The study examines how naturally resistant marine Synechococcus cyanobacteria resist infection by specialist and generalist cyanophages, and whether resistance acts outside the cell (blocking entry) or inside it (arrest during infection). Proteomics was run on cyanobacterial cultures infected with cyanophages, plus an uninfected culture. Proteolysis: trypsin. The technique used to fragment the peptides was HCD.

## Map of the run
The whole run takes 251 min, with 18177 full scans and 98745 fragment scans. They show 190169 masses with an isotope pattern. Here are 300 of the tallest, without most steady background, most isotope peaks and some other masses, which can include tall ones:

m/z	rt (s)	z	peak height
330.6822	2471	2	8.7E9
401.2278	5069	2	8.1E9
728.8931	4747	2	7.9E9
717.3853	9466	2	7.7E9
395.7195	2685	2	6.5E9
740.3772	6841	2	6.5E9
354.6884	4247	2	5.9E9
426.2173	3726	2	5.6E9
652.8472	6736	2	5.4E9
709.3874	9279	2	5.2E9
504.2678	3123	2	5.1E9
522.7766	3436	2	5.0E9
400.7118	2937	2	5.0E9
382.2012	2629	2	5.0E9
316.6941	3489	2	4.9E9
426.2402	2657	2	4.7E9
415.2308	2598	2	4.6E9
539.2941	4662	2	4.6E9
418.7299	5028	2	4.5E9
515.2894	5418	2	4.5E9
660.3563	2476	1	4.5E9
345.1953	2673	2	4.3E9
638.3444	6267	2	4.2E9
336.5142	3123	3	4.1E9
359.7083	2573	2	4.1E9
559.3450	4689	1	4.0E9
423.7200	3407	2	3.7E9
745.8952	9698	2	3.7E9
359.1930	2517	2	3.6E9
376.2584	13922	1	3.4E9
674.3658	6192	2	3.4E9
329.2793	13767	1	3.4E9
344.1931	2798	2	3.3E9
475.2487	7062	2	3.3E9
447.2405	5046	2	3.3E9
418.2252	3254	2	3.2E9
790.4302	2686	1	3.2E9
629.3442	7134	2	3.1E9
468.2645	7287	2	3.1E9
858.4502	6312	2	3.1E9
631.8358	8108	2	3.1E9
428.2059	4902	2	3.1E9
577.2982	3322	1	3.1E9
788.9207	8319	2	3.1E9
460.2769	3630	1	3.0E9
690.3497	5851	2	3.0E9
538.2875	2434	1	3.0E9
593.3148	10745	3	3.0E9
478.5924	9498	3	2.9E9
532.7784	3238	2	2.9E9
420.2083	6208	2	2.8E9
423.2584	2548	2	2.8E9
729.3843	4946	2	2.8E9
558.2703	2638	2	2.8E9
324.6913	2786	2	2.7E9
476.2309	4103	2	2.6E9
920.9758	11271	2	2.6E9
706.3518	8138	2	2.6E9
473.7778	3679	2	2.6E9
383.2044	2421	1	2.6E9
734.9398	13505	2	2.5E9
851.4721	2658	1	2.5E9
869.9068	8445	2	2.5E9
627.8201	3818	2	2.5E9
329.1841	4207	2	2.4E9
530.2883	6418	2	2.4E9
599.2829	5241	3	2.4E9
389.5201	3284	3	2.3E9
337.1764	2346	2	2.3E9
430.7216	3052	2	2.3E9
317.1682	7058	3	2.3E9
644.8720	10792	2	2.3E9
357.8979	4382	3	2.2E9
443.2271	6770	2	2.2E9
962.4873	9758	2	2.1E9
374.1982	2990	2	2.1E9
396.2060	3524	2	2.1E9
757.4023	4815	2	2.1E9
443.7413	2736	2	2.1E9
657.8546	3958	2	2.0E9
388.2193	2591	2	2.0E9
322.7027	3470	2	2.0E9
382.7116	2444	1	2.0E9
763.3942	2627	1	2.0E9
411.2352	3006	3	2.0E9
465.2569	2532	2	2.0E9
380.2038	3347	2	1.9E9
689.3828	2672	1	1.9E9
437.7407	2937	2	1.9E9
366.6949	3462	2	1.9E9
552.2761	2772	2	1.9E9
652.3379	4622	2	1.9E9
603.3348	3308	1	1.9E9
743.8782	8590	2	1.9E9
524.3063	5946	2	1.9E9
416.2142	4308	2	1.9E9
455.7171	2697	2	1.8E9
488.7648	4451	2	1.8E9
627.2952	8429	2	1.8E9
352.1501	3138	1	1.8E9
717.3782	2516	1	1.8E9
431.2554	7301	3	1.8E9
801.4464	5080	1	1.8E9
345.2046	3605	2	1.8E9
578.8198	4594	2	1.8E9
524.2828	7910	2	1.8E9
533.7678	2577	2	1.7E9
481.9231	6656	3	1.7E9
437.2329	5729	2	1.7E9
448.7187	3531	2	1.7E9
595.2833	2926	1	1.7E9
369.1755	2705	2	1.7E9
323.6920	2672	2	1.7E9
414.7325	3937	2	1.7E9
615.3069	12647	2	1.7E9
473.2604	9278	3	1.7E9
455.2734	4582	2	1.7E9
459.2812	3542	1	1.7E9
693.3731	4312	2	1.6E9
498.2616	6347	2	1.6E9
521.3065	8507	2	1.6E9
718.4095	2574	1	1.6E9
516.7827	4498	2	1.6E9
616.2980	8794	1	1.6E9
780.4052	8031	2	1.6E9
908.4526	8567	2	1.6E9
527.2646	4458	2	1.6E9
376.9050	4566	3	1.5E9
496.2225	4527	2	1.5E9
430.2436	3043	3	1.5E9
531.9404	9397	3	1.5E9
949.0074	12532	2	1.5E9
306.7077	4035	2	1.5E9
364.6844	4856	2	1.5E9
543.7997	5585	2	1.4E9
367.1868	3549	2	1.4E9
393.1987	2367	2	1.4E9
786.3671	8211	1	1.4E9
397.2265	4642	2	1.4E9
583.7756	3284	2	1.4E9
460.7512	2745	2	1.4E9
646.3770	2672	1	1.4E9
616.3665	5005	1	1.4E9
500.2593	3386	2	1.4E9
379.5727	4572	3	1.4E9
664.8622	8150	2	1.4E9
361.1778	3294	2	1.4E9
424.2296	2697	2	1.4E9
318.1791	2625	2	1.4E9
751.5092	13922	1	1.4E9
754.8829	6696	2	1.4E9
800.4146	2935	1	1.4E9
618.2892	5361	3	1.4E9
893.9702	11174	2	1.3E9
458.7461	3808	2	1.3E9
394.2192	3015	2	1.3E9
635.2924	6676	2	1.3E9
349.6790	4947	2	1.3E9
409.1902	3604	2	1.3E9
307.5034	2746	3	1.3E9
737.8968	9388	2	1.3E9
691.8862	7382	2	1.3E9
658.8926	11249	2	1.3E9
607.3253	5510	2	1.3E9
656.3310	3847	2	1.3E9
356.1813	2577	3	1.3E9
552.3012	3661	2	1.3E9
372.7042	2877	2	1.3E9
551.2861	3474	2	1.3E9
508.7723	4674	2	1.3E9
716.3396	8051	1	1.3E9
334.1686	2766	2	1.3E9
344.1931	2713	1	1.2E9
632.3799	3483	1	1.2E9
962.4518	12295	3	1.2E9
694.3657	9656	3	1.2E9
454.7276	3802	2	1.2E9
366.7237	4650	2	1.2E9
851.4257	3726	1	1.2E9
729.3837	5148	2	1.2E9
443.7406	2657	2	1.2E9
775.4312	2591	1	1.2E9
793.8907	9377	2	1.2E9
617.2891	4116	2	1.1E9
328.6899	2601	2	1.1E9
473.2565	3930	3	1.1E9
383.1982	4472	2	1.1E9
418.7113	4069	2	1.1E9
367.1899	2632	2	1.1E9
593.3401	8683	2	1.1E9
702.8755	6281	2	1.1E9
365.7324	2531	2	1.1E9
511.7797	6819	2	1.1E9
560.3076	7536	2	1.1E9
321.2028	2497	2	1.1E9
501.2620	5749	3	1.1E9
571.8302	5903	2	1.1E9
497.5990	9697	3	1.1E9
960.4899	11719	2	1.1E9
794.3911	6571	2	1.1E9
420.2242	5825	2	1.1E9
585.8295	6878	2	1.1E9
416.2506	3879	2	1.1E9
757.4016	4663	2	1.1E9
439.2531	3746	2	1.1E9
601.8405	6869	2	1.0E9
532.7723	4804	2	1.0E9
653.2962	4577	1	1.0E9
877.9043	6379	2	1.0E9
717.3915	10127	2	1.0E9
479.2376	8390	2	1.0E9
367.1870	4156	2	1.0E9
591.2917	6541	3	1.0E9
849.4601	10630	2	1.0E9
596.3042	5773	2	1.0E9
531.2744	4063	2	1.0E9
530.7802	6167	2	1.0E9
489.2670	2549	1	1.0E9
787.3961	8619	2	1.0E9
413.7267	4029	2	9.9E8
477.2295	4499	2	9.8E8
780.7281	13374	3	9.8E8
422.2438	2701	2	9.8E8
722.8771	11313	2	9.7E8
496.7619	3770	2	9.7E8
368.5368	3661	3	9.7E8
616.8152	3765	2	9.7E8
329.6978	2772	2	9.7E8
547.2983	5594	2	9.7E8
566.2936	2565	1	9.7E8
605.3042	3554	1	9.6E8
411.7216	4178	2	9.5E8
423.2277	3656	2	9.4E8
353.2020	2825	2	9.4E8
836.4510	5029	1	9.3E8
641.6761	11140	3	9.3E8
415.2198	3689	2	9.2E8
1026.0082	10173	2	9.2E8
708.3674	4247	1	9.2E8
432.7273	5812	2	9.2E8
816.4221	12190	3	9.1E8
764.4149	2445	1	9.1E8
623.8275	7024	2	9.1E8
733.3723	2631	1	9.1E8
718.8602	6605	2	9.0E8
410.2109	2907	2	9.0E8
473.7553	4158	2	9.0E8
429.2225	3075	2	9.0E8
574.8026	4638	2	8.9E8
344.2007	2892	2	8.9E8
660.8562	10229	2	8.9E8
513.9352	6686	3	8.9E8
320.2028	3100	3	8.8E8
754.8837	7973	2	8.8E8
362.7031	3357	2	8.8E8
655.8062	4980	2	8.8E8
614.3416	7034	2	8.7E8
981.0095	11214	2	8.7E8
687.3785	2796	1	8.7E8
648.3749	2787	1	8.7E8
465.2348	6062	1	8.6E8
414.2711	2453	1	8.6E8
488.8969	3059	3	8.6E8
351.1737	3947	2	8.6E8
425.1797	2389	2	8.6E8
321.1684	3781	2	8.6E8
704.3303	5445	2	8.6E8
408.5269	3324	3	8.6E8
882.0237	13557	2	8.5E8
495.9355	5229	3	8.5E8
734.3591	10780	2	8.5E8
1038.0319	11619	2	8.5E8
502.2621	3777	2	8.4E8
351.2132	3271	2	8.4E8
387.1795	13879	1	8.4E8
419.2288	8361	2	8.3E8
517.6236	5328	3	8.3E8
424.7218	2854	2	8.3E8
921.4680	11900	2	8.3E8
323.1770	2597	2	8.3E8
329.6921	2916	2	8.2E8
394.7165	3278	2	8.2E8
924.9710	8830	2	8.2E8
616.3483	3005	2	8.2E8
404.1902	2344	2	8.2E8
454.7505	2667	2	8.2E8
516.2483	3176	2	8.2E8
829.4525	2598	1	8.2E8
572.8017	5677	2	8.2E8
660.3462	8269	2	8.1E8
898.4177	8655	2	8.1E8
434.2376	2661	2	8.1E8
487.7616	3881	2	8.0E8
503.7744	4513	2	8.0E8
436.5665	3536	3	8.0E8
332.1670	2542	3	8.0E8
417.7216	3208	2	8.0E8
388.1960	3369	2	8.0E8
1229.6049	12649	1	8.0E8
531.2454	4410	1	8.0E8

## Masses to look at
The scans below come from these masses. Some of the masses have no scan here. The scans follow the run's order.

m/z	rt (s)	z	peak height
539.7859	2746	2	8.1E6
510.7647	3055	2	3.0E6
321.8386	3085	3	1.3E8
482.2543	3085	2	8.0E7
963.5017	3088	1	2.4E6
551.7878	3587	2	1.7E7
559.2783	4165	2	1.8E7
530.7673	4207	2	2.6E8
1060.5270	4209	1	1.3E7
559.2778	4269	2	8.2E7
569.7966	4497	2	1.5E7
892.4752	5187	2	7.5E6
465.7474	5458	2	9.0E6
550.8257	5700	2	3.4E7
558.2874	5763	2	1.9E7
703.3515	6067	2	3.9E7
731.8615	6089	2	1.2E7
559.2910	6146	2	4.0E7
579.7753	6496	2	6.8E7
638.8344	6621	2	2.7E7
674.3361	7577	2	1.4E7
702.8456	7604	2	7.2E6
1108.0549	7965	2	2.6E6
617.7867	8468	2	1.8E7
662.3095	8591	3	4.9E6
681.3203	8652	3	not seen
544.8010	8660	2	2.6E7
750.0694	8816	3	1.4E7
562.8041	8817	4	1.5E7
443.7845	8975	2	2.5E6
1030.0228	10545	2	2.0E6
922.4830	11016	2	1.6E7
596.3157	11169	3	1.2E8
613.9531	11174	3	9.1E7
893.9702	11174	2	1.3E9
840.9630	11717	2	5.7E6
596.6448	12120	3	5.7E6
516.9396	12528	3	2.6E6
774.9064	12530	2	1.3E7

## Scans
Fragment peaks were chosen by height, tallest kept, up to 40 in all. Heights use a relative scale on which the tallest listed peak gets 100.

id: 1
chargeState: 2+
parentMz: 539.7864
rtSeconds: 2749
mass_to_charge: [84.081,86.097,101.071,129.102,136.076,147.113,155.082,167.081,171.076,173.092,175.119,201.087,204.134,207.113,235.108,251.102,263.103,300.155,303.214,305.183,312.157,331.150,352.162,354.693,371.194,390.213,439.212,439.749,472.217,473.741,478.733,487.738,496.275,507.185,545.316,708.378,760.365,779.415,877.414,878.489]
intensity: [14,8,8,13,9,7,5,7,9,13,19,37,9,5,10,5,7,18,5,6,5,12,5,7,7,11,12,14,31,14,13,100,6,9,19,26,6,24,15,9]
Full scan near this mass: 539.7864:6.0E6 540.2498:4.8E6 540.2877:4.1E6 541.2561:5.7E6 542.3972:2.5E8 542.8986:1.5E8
Fragment ions: y1 +R = 175.119, y2 +K = 303.214, y5 +GAN = 545.316, y6 +Y = 708.378, y6^2+ = 354.693, y7 +A = 779.415, y7^2+ = 390.213, y8 +V = 878.489, y8^2+ = 439.749, b2 +AE = 201.087, b3 +V = 300.155, b4 +A = 371.194, a2 = 173.092, imm. K-NH3 = 84.081, imm. Y = 136.076
Suggested sequence: AEVAYGANKR
P(correct): 0.99

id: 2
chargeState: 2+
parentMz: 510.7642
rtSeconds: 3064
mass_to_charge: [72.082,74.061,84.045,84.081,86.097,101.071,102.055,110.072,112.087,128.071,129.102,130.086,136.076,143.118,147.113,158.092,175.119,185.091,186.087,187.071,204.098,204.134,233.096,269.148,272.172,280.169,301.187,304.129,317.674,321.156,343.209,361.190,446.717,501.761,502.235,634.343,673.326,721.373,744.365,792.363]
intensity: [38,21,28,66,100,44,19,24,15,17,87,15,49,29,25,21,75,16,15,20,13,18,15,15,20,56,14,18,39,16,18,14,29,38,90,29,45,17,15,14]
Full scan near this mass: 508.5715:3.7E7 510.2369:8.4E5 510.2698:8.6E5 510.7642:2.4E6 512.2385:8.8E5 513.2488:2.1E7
Fragment ions: y1 +R = 175.119, y2 +P = 272.172, y3 +A = 343.209, y4^2+ +H[Carbamidomethyl] = 269.148, y5 +P = 634.343, y5^2+ = 317.674, y6 +S = 721.373, y6^2+ = 361.190, b2 +EG = 187.071, y1-NH3 = 158.092, a1 = 102.055, precursor-H2O^2+ = 501.761, imm. E-H2O = 84.045, imm. L/I = 86.097, imm. H = 110.072, imm. R-NH3 = 112.087
Suggested sequence: EGLSPH[Carbamidomethyl]APR
P(correct): 0.90

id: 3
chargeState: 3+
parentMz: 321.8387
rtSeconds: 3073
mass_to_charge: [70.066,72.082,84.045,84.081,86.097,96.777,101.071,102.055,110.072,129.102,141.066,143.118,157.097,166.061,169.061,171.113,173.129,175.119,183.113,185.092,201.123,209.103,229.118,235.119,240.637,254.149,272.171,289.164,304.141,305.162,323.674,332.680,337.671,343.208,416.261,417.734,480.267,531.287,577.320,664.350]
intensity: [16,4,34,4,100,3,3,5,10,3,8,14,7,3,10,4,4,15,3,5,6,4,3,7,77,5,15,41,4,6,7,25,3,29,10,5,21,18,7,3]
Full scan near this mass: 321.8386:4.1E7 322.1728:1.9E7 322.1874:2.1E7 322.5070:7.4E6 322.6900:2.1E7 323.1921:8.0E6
Compared with scan 2, this peptide measures about 57.02 Da lighter. The peaks in common include scan 2's y1, y2 and y3. Moved by the same mass, divided by the ion's charge: that scan's y4^2+ to 240.637, y5 to 577.320, y5^2+ to 289.164, y6 to 664.350, y6^2+ to 332.680.
Fragment ions: y1 +R = 175.119, y2 +P = 272.171, y3 +A = 343.208, y4 +H = 480.267, y4^2+ = 240.637, y5 +P = 577.320, y5^2+ = 289.164, y6 +S = 664.350, y6^2+ = 332.680, y8^2+ +GL = 417.734, y6-H2O^2+ = 323.674, b2-H2O = 169.061, a1 = 102.055, GL-CO internal = 143.118, SP-CO internal = 157.097, GL internal = 171.113, LS-CO internal = 173.129, LS-H2O internal = 183.113, SP internal = 185.092, LS internal = 201.123, HA internal = 209.103, PH internal = 235.119, imm. P = 70.066, imm. E-H2O = 84.045, imm. L/I = 86.097, imm. H = 110.072
Suggested sequence: EGLSPHAPR
P(correct): 0.99

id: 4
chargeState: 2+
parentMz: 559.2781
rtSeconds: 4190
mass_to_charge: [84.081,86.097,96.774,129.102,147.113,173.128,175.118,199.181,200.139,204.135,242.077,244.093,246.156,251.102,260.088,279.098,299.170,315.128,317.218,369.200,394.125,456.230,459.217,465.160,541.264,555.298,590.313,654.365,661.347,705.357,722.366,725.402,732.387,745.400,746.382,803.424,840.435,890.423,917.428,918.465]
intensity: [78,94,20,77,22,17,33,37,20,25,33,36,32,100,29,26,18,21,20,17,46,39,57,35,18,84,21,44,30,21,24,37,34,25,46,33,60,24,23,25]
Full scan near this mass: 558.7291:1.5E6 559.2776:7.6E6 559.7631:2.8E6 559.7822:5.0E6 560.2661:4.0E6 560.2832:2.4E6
Fragment ions: y1 +K = 147.113, y5 = 590.313, y6 +A = 661.347, y7 +A = 732.387, y8 +A = 803.424, b3 +GDA = 244.093, b4 +A = 315.128, y1-H2O = 129.102, imm. K-NH3 = 84.081, imm. L/I = 86.097
Suggested sequence: GDAAAAAGD[Carbamidomethyl]LTK
P(correct): 0.70

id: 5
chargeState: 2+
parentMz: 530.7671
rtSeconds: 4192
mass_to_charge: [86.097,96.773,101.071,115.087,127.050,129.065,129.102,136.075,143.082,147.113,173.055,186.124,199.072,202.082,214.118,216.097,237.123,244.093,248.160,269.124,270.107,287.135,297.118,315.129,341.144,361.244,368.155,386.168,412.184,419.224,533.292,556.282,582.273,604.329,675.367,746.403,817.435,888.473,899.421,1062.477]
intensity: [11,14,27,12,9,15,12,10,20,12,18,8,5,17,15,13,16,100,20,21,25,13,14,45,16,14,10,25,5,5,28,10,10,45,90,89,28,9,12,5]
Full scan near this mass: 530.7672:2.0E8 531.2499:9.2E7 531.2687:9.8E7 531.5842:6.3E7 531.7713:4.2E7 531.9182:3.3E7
Fragment ions: y1 +K = 147.113, y2 +T = 248.160, y3 +L = 361.244, y5 +GD = 533.292, y6 +A = 604.329, y7 +A = 675.367, y8 +A = 746.403, y9 +A = 817.435, y10 +A = 888.473, b2 +GD = 173.055, b3 +A = 244.093, b4 +A = 315.129, b5 +A = 386.168, y1-H2O = 129.102, b4-H2O = 297.118, b5-H2O = 368.155, a3 = 216.097, a4 = 287.135, AA-CO internal = 115.087, AA internal = 143.082, AAA internal = 214.118, imm. L/I = 86.097
Suggested sequence: GDAAAAAGDLTK
P(correct): 0.99
Likely also present: GASNVTYDDIHNTGK (3+, m/z 531.25): b2 = 129.065, y4 = 419.224, y5 = 556.282, y8 = 899.421, y9 = 1062.477

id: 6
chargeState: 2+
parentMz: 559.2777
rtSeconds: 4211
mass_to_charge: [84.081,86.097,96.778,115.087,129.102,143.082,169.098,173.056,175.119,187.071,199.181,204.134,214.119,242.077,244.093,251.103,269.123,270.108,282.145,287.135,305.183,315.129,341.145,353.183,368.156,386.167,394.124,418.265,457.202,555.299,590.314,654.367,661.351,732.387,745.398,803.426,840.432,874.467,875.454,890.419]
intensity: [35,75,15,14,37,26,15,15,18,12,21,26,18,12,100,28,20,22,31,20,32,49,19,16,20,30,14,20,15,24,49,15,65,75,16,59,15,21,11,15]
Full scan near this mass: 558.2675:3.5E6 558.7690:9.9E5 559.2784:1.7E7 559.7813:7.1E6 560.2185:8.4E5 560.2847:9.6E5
Fragment ions: none
Suggested sequence: none found

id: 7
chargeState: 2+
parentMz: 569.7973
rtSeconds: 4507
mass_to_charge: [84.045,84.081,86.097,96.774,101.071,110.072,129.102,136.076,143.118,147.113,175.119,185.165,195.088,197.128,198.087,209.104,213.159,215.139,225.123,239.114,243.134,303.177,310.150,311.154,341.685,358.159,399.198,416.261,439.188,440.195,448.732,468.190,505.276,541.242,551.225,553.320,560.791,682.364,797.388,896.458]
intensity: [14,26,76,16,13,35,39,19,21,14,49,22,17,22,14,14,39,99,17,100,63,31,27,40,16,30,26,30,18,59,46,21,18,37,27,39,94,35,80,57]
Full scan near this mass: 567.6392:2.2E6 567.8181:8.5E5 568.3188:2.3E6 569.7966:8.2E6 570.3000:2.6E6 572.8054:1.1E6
Fragment ions: y1 +R = 175.119, y2 +Q = 303.177, y3 +L = 416.261, y4 +H = 553.320, y5 +E = 682.364, y5^2+ = 341.685, y6 +D = 797.388, y6^2+ = 399.198, y7 +V = 896.458, y7^2+ = 448.732, y8^2+ +L = 505.276, b2 +EL = 243.134, b2-H2O = 225.123, a2 = 215.139, precursor-H2O^2+ = 560.791, LV-CO internal = 185.165, LV internal = 213.159, imm. E-H2O = 84.045, imm. L/I = 86.097, imm. Q = 101.071, imm. H = 110.072
Suggested sequence: ELVDEHLQR
P(correct): 0.99

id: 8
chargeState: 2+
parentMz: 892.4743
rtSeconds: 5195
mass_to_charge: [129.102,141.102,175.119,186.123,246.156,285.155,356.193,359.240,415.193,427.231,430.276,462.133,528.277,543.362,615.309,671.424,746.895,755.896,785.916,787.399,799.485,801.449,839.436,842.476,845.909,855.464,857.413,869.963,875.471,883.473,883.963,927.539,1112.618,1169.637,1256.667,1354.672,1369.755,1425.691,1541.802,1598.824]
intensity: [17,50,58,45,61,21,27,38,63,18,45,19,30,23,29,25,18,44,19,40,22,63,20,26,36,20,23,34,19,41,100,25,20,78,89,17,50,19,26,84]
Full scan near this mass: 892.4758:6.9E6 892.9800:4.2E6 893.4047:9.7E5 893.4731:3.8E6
Fragment ions: y1 +R = 175.119, y2 +A = 246.156, y3 +I = 359.240, y4 +A = 430.276, y5 +L = 543.362, y6 +Q = 671.424, y7 +Q = 799.485, y8 +Q = 927.539, y10 +GQ = 1112.618, y11 +G = 1169.637, y12 +S = 1256.667, y13 +L = 1369.755, y15 +GD = 1541.802, y16 +G = 1598.824, b1 +[Carbamidomethyl]-K = 186.123, b4 +GGD = 415.193, b5 +L = 528.277, b6 +S = 615.309, b9 +GGQ = 857.413, b13 = 1354.672, precursor-H2O^2+ = 883.473, precursor-NH3^2+ = 883.963
Suggested sequence: [Carbamidomethyl]-KGGDLSGGQQQQLAIAR
P(correct): 0.70

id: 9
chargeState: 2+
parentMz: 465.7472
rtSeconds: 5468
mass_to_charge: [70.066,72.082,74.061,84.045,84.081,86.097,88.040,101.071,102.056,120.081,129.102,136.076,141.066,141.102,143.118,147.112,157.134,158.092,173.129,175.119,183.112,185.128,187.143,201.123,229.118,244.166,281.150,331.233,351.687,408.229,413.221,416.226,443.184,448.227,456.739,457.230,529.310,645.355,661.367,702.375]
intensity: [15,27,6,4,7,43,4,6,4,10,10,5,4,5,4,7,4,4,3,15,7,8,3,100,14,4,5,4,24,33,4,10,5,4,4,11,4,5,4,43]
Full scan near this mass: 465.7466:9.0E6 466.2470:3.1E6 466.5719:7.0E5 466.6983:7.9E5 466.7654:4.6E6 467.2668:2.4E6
Fragment ions: y1 +K = 147.112, y3 +AI = 331.233, y7 = 645.355, y8 +G = 702.375, y8^2+ = 351.687, y9^2+ +L = 408.229, b2 +DL = 229.118, y1-H2O = 129.102, a1 = 88.040, a2 = 201.123, precursor-H2O^2+ = 456.739, precursor-NH3^2+ = 457.230, AI-CO internal = 157.134, AI internal = 185.128, imm. K-NH3 = 84.081, imm. L/I = 86.097
Suggested sequence: DLGGAADAIK
P(correct): 0.98

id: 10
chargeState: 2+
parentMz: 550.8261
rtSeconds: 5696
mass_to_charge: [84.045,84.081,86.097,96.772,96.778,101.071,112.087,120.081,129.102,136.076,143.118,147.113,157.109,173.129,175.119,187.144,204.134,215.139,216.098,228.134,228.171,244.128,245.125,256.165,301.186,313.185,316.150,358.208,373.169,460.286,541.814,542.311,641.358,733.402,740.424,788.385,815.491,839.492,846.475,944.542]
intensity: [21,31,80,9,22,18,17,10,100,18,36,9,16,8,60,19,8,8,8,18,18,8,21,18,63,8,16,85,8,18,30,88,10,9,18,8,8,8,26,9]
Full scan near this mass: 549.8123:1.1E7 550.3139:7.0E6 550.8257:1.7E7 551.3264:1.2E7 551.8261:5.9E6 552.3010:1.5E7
Fragment ions: y1 +R = 175.119, y4 +VVS = 460.286, y7 +ILE = 815.491, y8 +E = 944.542, b5 = 641.358, b6 +V = 740.424, b7 +V = 839.492, y1-H2O = 157.109, y2-NH3 = 245.125, precursor-H2O^2+ = 541.814, precursor-NH3^2+ = 542.311, imm. E-H2O = 84.045, imm. L/I = 86.097, imm. R-NH3 = 112.087
Suggested sequence: REILEVVSR
P(correct): 0.99

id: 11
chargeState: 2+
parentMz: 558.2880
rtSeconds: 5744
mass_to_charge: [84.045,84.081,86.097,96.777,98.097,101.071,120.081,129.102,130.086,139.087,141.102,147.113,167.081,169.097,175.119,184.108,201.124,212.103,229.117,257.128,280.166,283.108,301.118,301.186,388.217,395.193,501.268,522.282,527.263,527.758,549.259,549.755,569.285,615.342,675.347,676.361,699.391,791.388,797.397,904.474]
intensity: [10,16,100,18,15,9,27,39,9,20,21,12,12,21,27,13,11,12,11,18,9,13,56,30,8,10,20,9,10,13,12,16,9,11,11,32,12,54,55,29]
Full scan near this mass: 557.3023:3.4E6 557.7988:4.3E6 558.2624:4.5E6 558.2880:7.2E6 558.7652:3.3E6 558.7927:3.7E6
Fragment ions: y1 +R = 175.119, y6 = 676.361, y7 +D = 791.388, y8 +L = 904.474, y9^2+ +P = 501.268, b2 +[Carbamidomethyl]-GP = 212.103, a2 = 184.108, imm. E-H2O = 84.045, imm. L/I = 86.097
Suggested sequence: [Carbamidomethyl]-GPLDSTEAIR
P(correct): 0.85

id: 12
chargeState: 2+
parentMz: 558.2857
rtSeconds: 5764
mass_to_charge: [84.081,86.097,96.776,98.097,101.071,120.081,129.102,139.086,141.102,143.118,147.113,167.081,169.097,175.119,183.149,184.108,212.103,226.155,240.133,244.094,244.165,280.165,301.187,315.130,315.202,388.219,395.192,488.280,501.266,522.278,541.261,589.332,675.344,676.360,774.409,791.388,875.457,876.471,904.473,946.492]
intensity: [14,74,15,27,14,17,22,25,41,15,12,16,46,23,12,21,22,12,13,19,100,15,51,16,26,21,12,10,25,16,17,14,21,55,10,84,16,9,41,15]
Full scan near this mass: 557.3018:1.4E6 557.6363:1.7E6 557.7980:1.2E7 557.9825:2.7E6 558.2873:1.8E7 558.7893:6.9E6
The same precursor as scan 11 and at about the same time. The peaks in common include scan 11's b2, y1, y6, y7, y8 and y9^2+.
Fragment ions: y1 +R = 175.119, y4 +EAI = 488.280, y5 +T = 589.332, y6 +S = 676.360, y7 +D = 791.388, y8 +L = 904.473, y9^2+ +P = 501.266, b2 +[Carbamidomethyl]-GP = 212.103, a2 = 184.108, imm. L/I = 86.097
Suggested sequence: [Carbamidomethyl]-GPLDSTEAIR
P(correct): 0.80

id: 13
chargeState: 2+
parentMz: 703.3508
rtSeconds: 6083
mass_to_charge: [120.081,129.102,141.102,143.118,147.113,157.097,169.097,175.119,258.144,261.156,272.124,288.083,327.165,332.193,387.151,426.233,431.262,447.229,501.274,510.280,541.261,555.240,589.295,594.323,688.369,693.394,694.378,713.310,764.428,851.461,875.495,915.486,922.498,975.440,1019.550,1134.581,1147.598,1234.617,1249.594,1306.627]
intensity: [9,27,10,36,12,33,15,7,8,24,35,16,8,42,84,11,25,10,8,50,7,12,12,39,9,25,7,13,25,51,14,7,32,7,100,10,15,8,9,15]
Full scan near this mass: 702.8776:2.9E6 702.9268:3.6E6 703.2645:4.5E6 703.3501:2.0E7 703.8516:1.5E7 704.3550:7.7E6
Fragment ions: y1 +K = 147.113, y2 +N = 261.156, y3 +A = 332.193, y4 +V = 431.262, y5 +Y = 594.323, y6 +V = 693.394, y7 +A = 764.428, y8 +S = 851.461, y8^2+ = 426.233, y9 +A = 922.498, y10 +P = 1019.550, y10^2+ = 510.280, y11 +D = 1134.581, y12 +D = 1249.594, y13 +G = 1306.627, b2 +VG = 157.097, b3 +D = 272.124, b4 +D = 387.151, b6 +PA = 555.240, b8 +SA = 713.310, b10 +VY = 975.440, y10-H2O^2+ = 501.274, a2 = 129.102, PA-CO internal = 141.102, PA internal = 169.097, SAV internal = 258.144, GDD internal = 288.083, PASA internal = 327.165, PASAVY internal = 589.295
Suggested sequence: VGDDPASAVYVANK
P(correct): 0.99

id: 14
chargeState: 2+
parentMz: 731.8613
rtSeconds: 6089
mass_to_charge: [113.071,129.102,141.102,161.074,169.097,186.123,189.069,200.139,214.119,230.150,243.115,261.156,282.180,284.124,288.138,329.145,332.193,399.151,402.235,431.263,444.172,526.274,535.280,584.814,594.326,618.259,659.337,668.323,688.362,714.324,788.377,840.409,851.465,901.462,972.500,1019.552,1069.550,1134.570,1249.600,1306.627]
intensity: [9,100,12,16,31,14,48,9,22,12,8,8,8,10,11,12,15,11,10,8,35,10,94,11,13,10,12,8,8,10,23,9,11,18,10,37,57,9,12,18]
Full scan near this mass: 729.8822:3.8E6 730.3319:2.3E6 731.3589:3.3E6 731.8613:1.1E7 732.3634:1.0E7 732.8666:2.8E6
Relative to scan 13, the neutral mass is about 57.02 Da heavier. Recurring here: that scan's y3, y4, y5, y8, y10, y11, y12 and y13. Moved by the same mass: that scan's b2 to 214.119, b3 to 329.145, b4 to 444.172.
Fragment ions: y2 +NK = 261.156, y3 +A = 332.193, y4 +V = 431.263, y5 +Y = 594.326, y8 +SAV = 851.465, y10 +PA = 1019.552, y11 +D = 1134.570, y12 +D = 1249.600, y13 +G = 1306.627, b2 +[Carbamidomethyl]-VG = 214.119, b3 +D = 329.145, b4 +D = 444.172, a1 = 129.102, a2 = 186.123, DPA internal = 284.124, DDPA internal = 399.151
Suggested sequence: [Carbamidomethyl]-VGDDPASAVYVANK
P(correct): 0.85

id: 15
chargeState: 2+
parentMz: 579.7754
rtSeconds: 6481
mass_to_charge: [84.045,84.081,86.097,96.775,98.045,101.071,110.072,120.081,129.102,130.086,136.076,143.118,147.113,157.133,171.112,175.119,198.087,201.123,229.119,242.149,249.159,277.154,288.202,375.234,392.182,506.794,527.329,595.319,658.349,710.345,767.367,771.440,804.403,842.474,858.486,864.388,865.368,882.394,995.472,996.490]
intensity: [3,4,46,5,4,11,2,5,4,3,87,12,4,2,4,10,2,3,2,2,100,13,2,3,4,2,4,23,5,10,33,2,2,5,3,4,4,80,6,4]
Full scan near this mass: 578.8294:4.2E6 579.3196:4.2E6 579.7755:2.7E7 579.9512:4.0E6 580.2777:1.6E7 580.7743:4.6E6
Fragment ions: y1 +R = 175.119, y2 +L = 288.202, y3 +S = 375.234, y5 +GY = 595.319, y6 +N[Deamidated] = 710.345, y7 +G = 767.367, y8 +D = 882.394, y9 +I = 995.472, b2 +YI = 277.154, b3 +D = 392.182, y8-H2O = 864.388, y8-NH3 = 865.368, a2 = 249.159, SL internal = 201.123, ID internal = 229.119, imm. L/I = 86.097, imm. Y = 136.076
Suggested sequence: YIDGN[Deamidated]GYSLR
P(correct): 0.99

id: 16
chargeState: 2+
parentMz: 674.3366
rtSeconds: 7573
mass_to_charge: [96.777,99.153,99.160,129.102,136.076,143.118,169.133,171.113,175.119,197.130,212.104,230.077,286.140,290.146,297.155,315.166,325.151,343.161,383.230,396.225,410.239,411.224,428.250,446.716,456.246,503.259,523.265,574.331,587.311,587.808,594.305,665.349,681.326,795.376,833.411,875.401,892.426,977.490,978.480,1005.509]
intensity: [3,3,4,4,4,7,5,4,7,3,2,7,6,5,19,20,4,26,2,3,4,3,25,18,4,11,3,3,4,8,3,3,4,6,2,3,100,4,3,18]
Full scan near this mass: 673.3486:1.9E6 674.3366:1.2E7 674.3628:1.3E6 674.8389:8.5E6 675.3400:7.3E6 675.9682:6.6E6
Fragment ions: y1 +R = 175.119, y4 +SFN = 523.265, y5 +A = 594.305, y6 +S = 681.326, y7 +N = 795.376, y8 +P = 892.426, y8^2+ = 446.716, y9 +L = 1005.509, y9^2+ = 503.259, b3 +GDG = 230.077, b4 +I = 343.161, b5 +L = 456.246, y8-NH3 = 875.401, b4-H2O = 325.151, a4 = 315.166, a5 = 428.250, GI-CO internal = 143.118, GI internal = 171.113, PN internal = 212.104, DGI internal = 286.140
Suggested sequence: GDGILPNSASFNR
P(correct): 0.99

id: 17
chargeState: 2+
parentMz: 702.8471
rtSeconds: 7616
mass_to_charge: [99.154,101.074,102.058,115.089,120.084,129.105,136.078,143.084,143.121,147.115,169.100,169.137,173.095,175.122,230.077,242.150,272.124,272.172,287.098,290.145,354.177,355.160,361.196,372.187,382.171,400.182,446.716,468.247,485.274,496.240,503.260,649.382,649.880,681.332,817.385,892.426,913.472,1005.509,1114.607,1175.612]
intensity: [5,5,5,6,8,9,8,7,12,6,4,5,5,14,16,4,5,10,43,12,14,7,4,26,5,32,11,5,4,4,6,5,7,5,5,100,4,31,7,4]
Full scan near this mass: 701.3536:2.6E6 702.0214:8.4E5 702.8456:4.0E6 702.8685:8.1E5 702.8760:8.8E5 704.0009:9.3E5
Relative to scan 16, the neutral mass is about 57.02 Da heavier. Recurring here: scan 16's y6, y8, y8^2+, y9 and y9^2+. Shifted by that mass: that scan's b3 to 287.098, b4 to 400.182.
Fragment ions: y6 = 681.332, y8 +PN = 892.426, y8^2+ = 446.716, y9 +L = 1005.509, y9^2+ = 503.260, y11 +GI = 1175.612, b2 +[Carbamidomethyl]-GD = 230.077, b3 +G = 287.098, b4 +I = 400.182, b4-H2O = 382.171, a4 = 372.187
Suggested sequence: [Carbamidomethyl]-GDGILPNSASFNR
P(correct): 0.50
Alternatives: GD[Carbamidomethyl]GILPNSASFNR (prob. 0.20)
The peaks do not settle the modification site.

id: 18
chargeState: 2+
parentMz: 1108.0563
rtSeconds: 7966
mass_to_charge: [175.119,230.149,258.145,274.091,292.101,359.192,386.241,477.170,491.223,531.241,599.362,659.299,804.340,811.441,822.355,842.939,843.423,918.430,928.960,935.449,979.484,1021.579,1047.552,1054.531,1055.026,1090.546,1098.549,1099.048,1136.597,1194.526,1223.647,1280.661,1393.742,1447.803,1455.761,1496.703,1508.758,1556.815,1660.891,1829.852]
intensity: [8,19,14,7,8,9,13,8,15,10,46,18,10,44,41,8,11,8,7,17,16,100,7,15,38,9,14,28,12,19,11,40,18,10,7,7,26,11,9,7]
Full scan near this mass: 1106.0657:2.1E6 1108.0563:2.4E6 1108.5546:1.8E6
Fragment ions: y4 = 386.241, y6 +GR = 599.362, y8 +PD = 811.441, y10 +PL = 1021.579, y11 +D = 1136.597, y12 +S = 1223.647, y13 +G = 1280.661, y14 +L = 1393.742, y15 +Y = 1556.815, y16^2+ +Q = 842.939, y18^2+ +GD = 928.960, y19^2+ +T = 979.484, b2 +[Carbamidomethyl]-SL = 258.145, b3 +T = 359.192, b5 +GD = 531.241, b6 +Q = 659.299, b7 +Y = 822.355, b8 +L = 935.449, b11 +GSD = 1194.526, b17 = 1829.852, a2 = 230.149, precursor-H2O^2+ = 1099.048
Suggested sequence: [Carbamidomethyl]-SLTGDQYLGSDPLPDGRPAAK
P(correct): 0.65

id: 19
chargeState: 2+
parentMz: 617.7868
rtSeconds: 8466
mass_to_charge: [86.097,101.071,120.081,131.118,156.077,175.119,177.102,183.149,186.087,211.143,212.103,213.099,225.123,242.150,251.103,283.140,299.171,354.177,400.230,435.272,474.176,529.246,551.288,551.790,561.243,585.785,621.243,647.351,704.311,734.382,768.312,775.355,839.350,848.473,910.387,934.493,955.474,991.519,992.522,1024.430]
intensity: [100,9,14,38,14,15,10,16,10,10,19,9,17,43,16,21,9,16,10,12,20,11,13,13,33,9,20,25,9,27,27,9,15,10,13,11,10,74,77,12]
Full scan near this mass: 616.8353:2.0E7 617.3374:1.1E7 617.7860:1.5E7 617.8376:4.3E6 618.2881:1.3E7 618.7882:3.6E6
Fragment ions: y1 +H = 156.077, y2 +G = 213.099, y5 +GGM[Oxidation] = 474.176, y6 +F = 621.243, y7 +F = 768.312, y8 +A = 839.350, y9 +A = 910.387, y10 +N = 1024.430, y11^2+ +P = 561.243, b2 +LP = 211.143, y7-CH4SO = 704.311, y8-CH4SO = 775.355, y11-CH4SO^2+ = 529.246, a2 = 183.149, precursor-CH4SO^2+ = 585.785, PNA internal = 283.140, PNAA internal = 354.177, imm. L/I = 86.097, imm. F = 120.081
Suggested sequence: LPNAAFFGGM[Oxidation]GH
P(correct): 0.99

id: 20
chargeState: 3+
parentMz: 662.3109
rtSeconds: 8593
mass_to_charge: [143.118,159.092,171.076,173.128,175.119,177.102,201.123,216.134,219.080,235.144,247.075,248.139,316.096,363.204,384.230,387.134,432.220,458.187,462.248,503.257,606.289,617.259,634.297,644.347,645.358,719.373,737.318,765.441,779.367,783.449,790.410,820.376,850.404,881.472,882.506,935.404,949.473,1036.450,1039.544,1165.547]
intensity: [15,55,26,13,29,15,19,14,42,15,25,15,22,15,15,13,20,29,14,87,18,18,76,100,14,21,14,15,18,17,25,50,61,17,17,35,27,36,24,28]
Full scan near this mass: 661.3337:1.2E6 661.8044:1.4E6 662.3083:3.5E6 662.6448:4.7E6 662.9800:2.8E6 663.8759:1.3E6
Fragment ions: y1 +R = 175.119, y3 +QE = 432.220, y4 +A = 503.257, y5 +M = 634.297, y6 +W = 820.376, y7 +D = 935.404, y8 +T = 1036.450, b8 = 779.367, b9 +A = 850.404, b10 +V = 949.473, b12 +TD = 1165.547, a2 = 143.118, VT-CO internal = 173.128, VT internal = 201.123, imm. W = 159.092
Suggested sequence: IGEVHDGAAVTDWMAQER
P(correct): 0.99

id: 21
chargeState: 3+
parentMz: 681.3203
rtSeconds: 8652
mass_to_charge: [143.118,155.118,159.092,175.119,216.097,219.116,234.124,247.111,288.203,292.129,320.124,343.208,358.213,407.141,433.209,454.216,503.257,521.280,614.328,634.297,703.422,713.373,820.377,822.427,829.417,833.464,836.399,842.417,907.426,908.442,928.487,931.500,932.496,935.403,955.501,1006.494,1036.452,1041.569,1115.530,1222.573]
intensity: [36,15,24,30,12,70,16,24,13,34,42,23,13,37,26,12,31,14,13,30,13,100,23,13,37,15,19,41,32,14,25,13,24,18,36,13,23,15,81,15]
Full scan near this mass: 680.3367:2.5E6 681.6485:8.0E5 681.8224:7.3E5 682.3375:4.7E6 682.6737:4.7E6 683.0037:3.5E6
Fragment ions: y1 +R = 175.119, y4 +AQE = 503.257, y5 +M = 634.297, y6 +W = 820.377, y7 +D = 935.403, y8 +T = 1036.452, b9 = 907.426, b9^2+ = 454.216, b10 +V = 1006.494, b12 +TD = 1222.573, a1 = 143.118, imm. W = 159.092
Suggested sequence: [Carbamidomethyl]-IGEVHDGAAVTDWMAQER
P(correct): 0.15
Alternatives: IGEVH[Carbamidomethyl]DGAAVTDWMAQER (prob. 0.10)
The peaks do not settle the modification site.

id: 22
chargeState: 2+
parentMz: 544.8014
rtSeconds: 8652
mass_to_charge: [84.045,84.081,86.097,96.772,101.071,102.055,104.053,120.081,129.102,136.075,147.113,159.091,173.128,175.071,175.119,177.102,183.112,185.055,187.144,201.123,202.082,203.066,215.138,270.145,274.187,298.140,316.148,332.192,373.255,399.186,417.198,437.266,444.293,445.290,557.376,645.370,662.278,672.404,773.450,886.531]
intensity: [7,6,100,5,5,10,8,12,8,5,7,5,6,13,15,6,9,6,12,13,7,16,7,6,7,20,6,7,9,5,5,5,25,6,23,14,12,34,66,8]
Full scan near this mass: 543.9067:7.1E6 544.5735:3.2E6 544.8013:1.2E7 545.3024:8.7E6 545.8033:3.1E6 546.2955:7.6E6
Fragment ions: y1 +R = 175.119, y2 +V = 274.187, y3 +V = 373.255, y4 +A = 444.293, y5 +L = 557.376, y6 +D = 672.404, y7 +T = 773.450, y8 +L = 886.531, b2 +DS = 203.066, b3 +L = 316.148, b4 +T = 417.198, b2-H2O = 185.055, b3-H2O = 298.140, b4-H2O = 399.186, a2 = 175.071, SL-CO internal = 173.128, SL-H2O internal = 183.112, LT-CO internal = 187.144, SL internal = 201.123, LT internal = 215.138, imm. L/I = 86.097
Suggested sequence: DSLTDLAVVR
P(correct): 0.99

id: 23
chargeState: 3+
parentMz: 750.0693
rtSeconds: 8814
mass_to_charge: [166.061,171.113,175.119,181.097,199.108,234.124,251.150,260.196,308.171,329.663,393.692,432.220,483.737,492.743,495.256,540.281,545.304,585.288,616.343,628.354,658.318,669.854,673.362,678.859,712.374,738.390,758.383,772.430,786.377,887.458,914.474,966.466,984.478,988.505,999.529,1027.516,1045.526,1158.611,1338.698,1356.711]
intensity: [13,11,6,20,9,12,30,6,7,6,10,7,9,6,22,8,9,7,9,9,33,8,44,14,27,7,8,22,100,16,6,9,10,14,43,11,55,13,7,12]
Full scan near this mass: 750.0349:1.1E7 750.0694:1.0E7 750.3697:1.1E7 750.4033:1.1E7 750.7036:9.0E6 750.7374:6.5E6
Fragment ions: y2 +IK = 260.196, y11^2+ = 628.354, y16^2+ = 914.474, y18^2+ +GL = 999.529, y19^3+ +H = 712.374, b2 +IH = 251.150, b3 +G = 308.171
Suggested sequence: IHGLEQSLDQGPLDRDTLIK
P(correct): 0.90

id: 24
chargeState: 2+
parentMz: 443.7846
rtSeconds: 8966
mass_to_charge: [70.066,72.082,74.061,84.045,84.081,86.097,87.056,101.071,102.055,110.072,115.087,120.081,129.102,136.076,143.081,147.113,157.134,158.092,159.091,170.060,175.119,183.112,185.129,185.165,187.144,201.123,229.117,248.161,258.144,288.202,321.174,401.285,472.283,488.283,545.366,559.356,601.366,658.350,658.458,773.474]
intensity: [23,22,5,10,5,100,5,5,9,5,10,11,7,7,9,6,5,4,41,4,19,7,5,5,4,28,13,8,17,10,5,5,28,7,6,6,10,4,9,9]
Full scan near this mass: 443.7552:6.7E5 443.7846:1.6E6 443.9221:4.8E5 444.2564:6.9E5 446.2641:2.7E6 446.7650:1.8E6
Fragment ions: y1 +K = 147.113, y2 +T = 248.161, y5 +ALI = 545.366, y6 +L = 658.458, y7 +D = 773.474, b2 +LD = 229.117, y1-H2O = 129.102, a2 = 201.123, imm. T = 74.061, imm. K-NH3 = 84.081, imm. L/I = 86.097
Suggested sequence: LDLALITK
P(correct): 0.80

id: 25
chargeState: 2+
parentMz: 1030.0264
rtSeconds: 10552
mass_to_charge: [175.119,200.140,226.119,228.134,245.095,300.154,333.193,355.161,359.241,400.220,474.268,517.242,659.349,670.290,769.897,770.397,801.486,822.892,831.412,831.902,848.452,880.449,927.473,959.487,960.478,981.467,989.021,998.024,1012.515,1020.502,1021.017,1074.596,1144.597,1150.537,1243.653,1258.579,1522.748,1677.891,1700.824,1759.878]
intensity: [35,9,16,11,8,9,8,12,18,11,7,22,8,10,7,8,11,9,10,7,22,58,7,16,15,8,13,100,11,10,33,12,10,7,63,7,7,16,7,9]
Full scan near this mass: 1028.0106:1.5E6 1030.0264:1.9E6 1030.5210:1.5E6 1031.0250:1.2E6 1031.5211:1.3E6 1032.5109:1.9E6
Fragment ions: y1 +R = 175.119, y3 +AL = 359.241, y4 +D = 474.268, y7 +TLI = 801.486, y11 = 1243.653, y16 = 1759.878, y16^2+ = 880.449, y18^2+ +GT = 959.487, b3 +[Acetyl]-VGT = 300.154, b12 = 1258.579, b16 = 1700.824, y16-CH4SO^2+ = 848.452, b7-H2O = 670.290, precursor-CH4SO^2+ = 998.024, precursor-H2O^2+ = 1021.017, PM[Oxidation] internal = 245.095, PM[Oxidation]SGK internal = 517.242
Suggested sequence: [Acetyl]-VGTPM[Oxidation]SGKPTEDTLIDALR
P(correct): 0.90

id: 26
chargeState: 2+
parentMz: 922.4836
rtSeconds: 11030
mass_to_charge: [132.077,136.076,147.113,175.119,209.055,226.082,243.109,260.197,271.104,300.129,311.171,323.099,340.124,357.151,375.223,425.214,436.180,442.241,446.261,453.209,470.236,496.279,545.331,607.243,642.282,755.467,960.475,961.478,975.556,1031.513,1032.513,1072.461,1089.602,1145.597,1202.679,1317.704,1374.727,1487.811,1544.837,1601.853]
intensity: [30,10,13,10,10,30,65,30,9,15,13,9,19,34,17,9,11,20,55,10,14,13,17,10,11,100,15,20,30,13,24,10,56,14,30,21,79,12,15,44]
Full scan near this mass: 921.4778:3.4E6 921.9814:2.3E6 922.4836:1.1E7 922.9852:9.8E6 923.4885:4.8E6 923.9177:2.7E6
Fragment ions: none
Suggested sequence: unassigned

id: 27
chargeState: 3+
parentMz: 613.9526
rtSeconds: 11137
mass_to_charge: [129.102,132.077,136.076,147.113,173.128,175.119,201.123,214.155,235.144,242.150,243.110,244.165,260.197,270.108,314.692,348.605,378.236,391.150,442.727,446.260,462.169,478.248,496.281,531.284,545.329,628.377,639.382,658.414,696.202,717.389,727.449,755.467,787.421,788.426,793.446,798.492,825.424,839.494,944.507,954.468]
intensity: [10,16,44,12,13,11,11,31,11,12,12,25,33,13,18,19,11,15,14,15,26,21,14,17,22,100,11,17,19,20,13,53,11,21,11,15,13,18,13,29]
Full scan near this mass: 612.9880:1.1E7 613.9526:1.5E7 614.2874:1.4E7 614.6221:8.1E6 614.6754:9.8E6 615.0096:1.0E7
Fragment ions: y1 +K = 147.113, y2 +L = 260.197, y4 +AD = 446.260, y5 +V = 545.329, y6 +L = 658.414, y7 +P = 755.467, y7^2+ = 378.236, b2 +NQ = 243.110, y1-H2O = 129.102, imm. Y = 136.076
Suggested sequence: NQGGLGDINYPLVADLK, carrying an iron(III) ion in place of three protons (+52.911 Da) at an undetermined site
P(correct): 0.40

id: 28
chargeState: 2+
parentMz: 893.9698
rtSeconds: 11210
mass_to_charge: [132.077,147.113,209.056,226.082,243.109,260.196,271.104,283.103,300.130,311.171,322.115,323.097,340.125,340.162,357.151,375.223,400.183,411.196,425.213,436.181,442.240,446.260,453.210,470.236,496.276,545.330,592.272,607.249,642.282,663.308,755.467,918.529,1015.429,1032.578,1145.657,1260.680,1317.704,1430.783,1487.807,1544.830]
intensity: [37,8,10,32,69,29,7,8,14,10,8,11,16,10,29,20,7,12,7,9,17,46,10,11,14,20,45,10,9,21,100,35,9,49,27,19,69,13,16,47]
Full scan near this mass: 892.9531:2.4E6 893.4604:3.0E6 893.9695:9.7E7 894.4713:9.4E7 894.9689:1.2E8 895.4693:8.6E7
Fragment ions: y1 +K = 147.113, y2 +L = 260.196, y3 +D = 375.223, y4 +A = 446.260, y5 +V = 545.330, y7 +PL = 755.467, y8 +Y = 918.529, y9 +N = 1032.578, y10 +I = 1145.657, y11 +D = 1260.680, y12 +G = 1317.704, y13 +L = 1430.783, y14 +G = 1487.807, y15 +G = 1544.830, b2 +NQ = 243.109, b3 +G = 300.130, b4 +G = 357.151, b5 +L = 470.236, b7 +GD = 642.282, b2-NH3 = 226.082, b3-NH3 = 283.103, b4-NH3 = 340.125, b5-NH3 = 453.210, a5 = 442.240, GDIN internal = 400.183, PLVAD internal = 496.276
Suggested sequence: NQGGLGDINYPLVADLK
P(correct): 0.99

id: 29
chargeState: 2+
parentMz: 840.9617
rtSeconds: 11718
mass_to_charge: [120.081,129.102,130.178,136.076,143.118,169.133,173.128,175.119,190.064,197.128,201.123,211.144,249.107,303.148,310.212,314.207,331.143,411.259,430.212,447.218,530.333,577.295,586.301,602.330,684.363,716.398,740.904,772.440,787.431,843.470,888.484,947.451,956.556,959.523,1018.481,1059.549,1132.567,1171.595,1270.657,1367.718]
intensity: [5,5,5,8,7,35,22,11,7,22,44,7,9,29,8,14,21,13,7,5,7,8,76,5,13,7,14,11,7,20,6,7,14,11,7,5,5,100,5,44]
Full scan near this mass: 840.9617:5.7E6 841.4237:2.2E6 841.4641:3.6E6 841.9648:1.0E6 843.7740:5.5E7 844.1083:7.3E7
Fragment ions: y1 +R = 175.119, y4 +LLE = 530.333, y6 +AD = 716.398, y7 +A = 787.431, y8 +T = 888.484, y9 +A = 959.523, y11 +PD = 1171.595, y11^2+ = 586.301, y12 +V = 1270.657, y13 +P = 1367.718, y13^2+ = 684.363, y14^2+ +L = 740.904, b2 +SI = 201.123, b3 +L = 314.207, b4 +P = 411.259, y11-H2O^2+ = 577.295, a2 = 173.128, PV-CO internal = 169.133, PV internal = 197.128, LP internal = 211.144, LPV internal = 310.212
Suggested sequence: SILPVPDATAADLLER
P(correct): 0.99

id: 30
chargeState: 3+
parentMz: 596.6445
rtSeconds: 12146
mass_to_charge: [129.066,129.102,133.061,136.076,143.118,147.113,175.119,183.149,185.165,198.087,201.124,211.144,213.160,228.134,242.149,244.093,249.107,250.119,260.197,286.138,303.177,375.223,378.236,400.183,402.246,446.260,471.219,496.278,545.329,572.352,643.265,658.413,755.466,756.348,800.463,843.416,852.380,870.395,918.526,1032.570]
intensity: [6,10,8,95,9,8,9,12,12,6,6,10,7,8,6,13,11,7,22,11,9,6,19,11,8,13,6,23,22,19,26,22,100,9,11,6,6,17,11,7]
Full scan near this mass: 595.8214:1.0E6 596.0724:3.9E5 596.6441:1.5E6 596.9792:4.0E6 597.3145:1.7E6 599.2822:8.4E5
Against scan 28, the neutral mass is about 0.99 Da heavier. Recurring here: that scan's y1, y2, y3, y4, y5, y7, y8 and y9. Shifted by that mass: scan 28's b2 to 244.093, b5 to 471.219, b7 to 643.265.
Fragment ions: y1 +K = 147.113, y2 +L = 260.197, y3 +D = 375.223, y4 +A = 446.260, y5 +V = 545.329, y6 +L = 658.413, y7 +P = 755.466, y7^2+ = 378.236, y8 +Y = 918.526, y9 +N = 1032.570, b2 +N[Deamidated]Q = 244.093, b5 +GGL = 471.219, b7 +GD = 643.265, b8 +I = 756.348, b9 +N = 870.395, y1-H2O = 129.102, b9-H2O = 852.380, PL-CO internal = 183.149, LV-CO internal = 185.165, PL internal = 211.144, LV internal = 213.160, IN internal = 228.134, LGD internal = 286.138, GDIN internal = 400.183, PLVAD internal = 496.278, imm. Y = 136.076
Suggested sequence: N[Deamidated]QGGLGDINYPLVADLK
P(correct): 0.90
Alternatives: NQ[Deamidated]GGLGDINYPLVADLK (prob. 0.05)
The peaks do not settle the modification site.

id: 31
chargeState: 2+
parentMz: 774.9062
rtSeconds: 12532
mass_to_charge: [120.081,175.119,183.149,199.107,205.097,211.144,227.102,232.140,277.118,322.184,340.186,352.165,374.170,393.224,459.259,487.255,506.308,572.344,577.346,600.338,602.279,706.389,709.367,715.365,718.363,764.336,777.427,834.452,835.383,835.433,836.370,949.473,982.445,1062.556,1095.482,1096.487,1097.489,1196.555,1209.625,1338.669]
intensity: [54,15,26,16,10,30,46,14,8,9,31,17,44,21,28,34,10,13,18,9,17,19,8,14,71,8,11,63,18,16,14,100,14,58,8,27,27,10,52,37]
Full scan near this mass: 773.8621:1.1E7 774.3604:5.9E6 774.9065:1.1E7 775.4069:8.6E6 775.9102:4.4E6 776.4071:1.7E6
Fragment ions: y1 +R = 175.119, y2 +F = 322.184, y3 +A = 393.224, y4 +I = 506.308, y5 +A = 577.346, y6 +E = 706.389, y7 +A = 777.427, y8 +G = 834.452, y9 +D = 949.473, y10 +L = 1062.556, y11 +F = 1209.625, y12 +E = 1338.669, y13^2+ +P = 718.363, b2 +LP = 211.144, b3 +E = 340.186, b4 +F = 487.255, b5 +L = 600.338, b6 +D = 715.365, a2 = 183.149, a4 = 459.259, a5 = 572.344, PE-CO internal = 199.107, PE internal = 227.102, EF internal = 277.118, PEF internal = 374.170, PEFLD internal = 602.279, imm. F = 120.081
Suggested sequence: LPEFLDGAEAIAFR
P(correct): 0.99

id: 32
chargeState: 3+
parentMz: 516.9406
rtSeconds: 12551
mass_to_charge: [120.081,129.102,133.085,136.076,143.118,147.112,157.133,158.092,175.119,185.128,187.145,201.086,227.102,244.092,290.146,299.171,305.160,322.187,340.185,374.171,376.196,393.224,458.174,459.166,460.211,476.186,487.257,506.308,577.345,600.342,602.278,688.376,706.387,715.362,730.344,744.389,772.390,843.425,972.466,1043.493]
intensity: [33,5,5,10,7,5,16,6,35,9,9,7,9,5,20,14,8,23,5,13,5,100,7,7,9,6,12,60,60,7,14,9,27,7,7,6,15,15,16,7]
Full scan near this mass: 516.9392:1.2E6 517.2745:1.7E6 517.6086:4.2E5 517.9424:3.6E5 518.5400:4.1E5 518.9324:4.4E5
Same neutral mass as scan 31, in a different charge state and at about the same time. Recurring here: that scan's b5, b6, y1, y2, y3, y4, y5 and y6.
Fragment ions: y1 +R = 175.119, y2 +F = 322.187, y3 +A = 393.224, y4 +I = 506.308, y5 +A = 577.345, y6 +E = 706.387, b3 +LPE = 340.185, b4 +F = 487.257, b5 +L = 600.342, b6 +D = 715.362, b7 +G = 772.390, b8 +A = 843.425, b9 +E = 972.466, y1-NH3 = 158.092, y2-NH3 = 305.160, y3-NH3 = 376.196, y6-H2O = 688.376, a7 = 744.389, AI-CO internal = 157.133, AI internal = 185.128, AE internal = 201.086, PE internal = 227.102, DGA internal = 244.092, PEF internal = 374.171, PEFLD internal = 602.278, imm. F = 120.081
Suggested sequence: LPEFLDGAEAIAFR
P(correct): 0.98

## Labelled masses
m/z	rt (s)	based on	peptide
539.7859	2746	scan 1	AEVAYGANKR
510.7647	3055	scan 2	EGLSPH[Carbamidomethyl]APR
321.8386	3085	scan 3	EGLSPHAPR
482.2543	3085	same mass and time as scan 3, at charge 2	EGLSPHAPR
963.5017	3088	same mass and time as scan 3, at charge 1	EGLSPHAPR
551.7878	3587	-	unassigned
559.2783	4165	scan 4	GDAAAAAGD[Carbamidomethyl]LTK (uncertain)
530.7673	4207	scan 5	GDAAAAAGDLTK
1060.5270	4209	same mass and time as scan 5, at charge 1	GDAAAAAGDLTK
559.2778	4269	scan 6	unassigned
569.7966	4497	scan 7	ELVDEHLQR
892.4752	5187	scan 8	[Carbamidomethyl]-KGGDLSGGQQQQLAIAR (uncertain)
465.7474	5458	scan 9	DLGGAADAIK
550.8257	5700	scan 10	REILEVVSR
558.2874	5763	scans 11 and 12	[Carbamidomethyl]-GPLDSTEAIR
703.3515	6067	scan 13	VGDDPASAVYVANK
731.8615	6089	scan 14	[Carbamidomethyl]-VGDDPASAVYVANK
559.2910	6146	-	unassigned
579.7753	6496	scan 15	YIDGN[Deamidated]GYSLR
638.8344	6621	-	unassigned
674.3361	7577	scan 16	GDGILPNSASFNR
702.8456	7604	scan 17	[Carbamidomethyl]-GDGILPNSASFNR (uncertain)
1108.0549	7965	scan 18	[Carbamidomethyl]-SLTGDQYLGSDPLPDGRPAAK (uncertain)
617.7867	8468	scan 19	LPNAAFFGGM[Oxidation]GH
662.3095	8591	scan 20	IGEVHDGAAVTDWMAQER
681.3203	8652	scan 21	[Carbamidomethyl]-IGEVHDGAAVTDWMAQER (only a guess)
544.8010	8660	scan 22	DSLTDLAVVR
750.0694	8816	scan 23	IHGLEQSLDQGPLDRDTLIK
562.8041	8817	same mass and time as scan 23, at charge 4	IHGLEQSLDQGPLDRDTLIK
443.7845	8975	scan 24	LDLALITK (uncertain)
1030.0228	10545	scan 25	[Acetyl]-VGTPM[Oxidation]SGKPTEDTLIDALR
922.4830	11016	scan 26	unassigned
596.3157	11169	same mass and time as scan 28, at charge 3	NQGGLGDINYPLVADLK
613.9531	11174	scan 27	NQGGLGDINYPLVADLK, carrying an iron(III) ion in place of three protons (+52.911 Da) at an undetermined site (only a guess)
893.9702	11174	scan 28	NQGGLGDINYPLVADLK
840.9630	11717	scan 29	SILPVPDATAADLLER
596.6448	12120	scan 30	N[Deamidated]QGGLGDINYPLVADLK (site uncertain)
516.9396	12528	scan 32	LPEFLDGAEAIAFR
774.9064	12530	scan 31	LPEFLDGAEAIAFR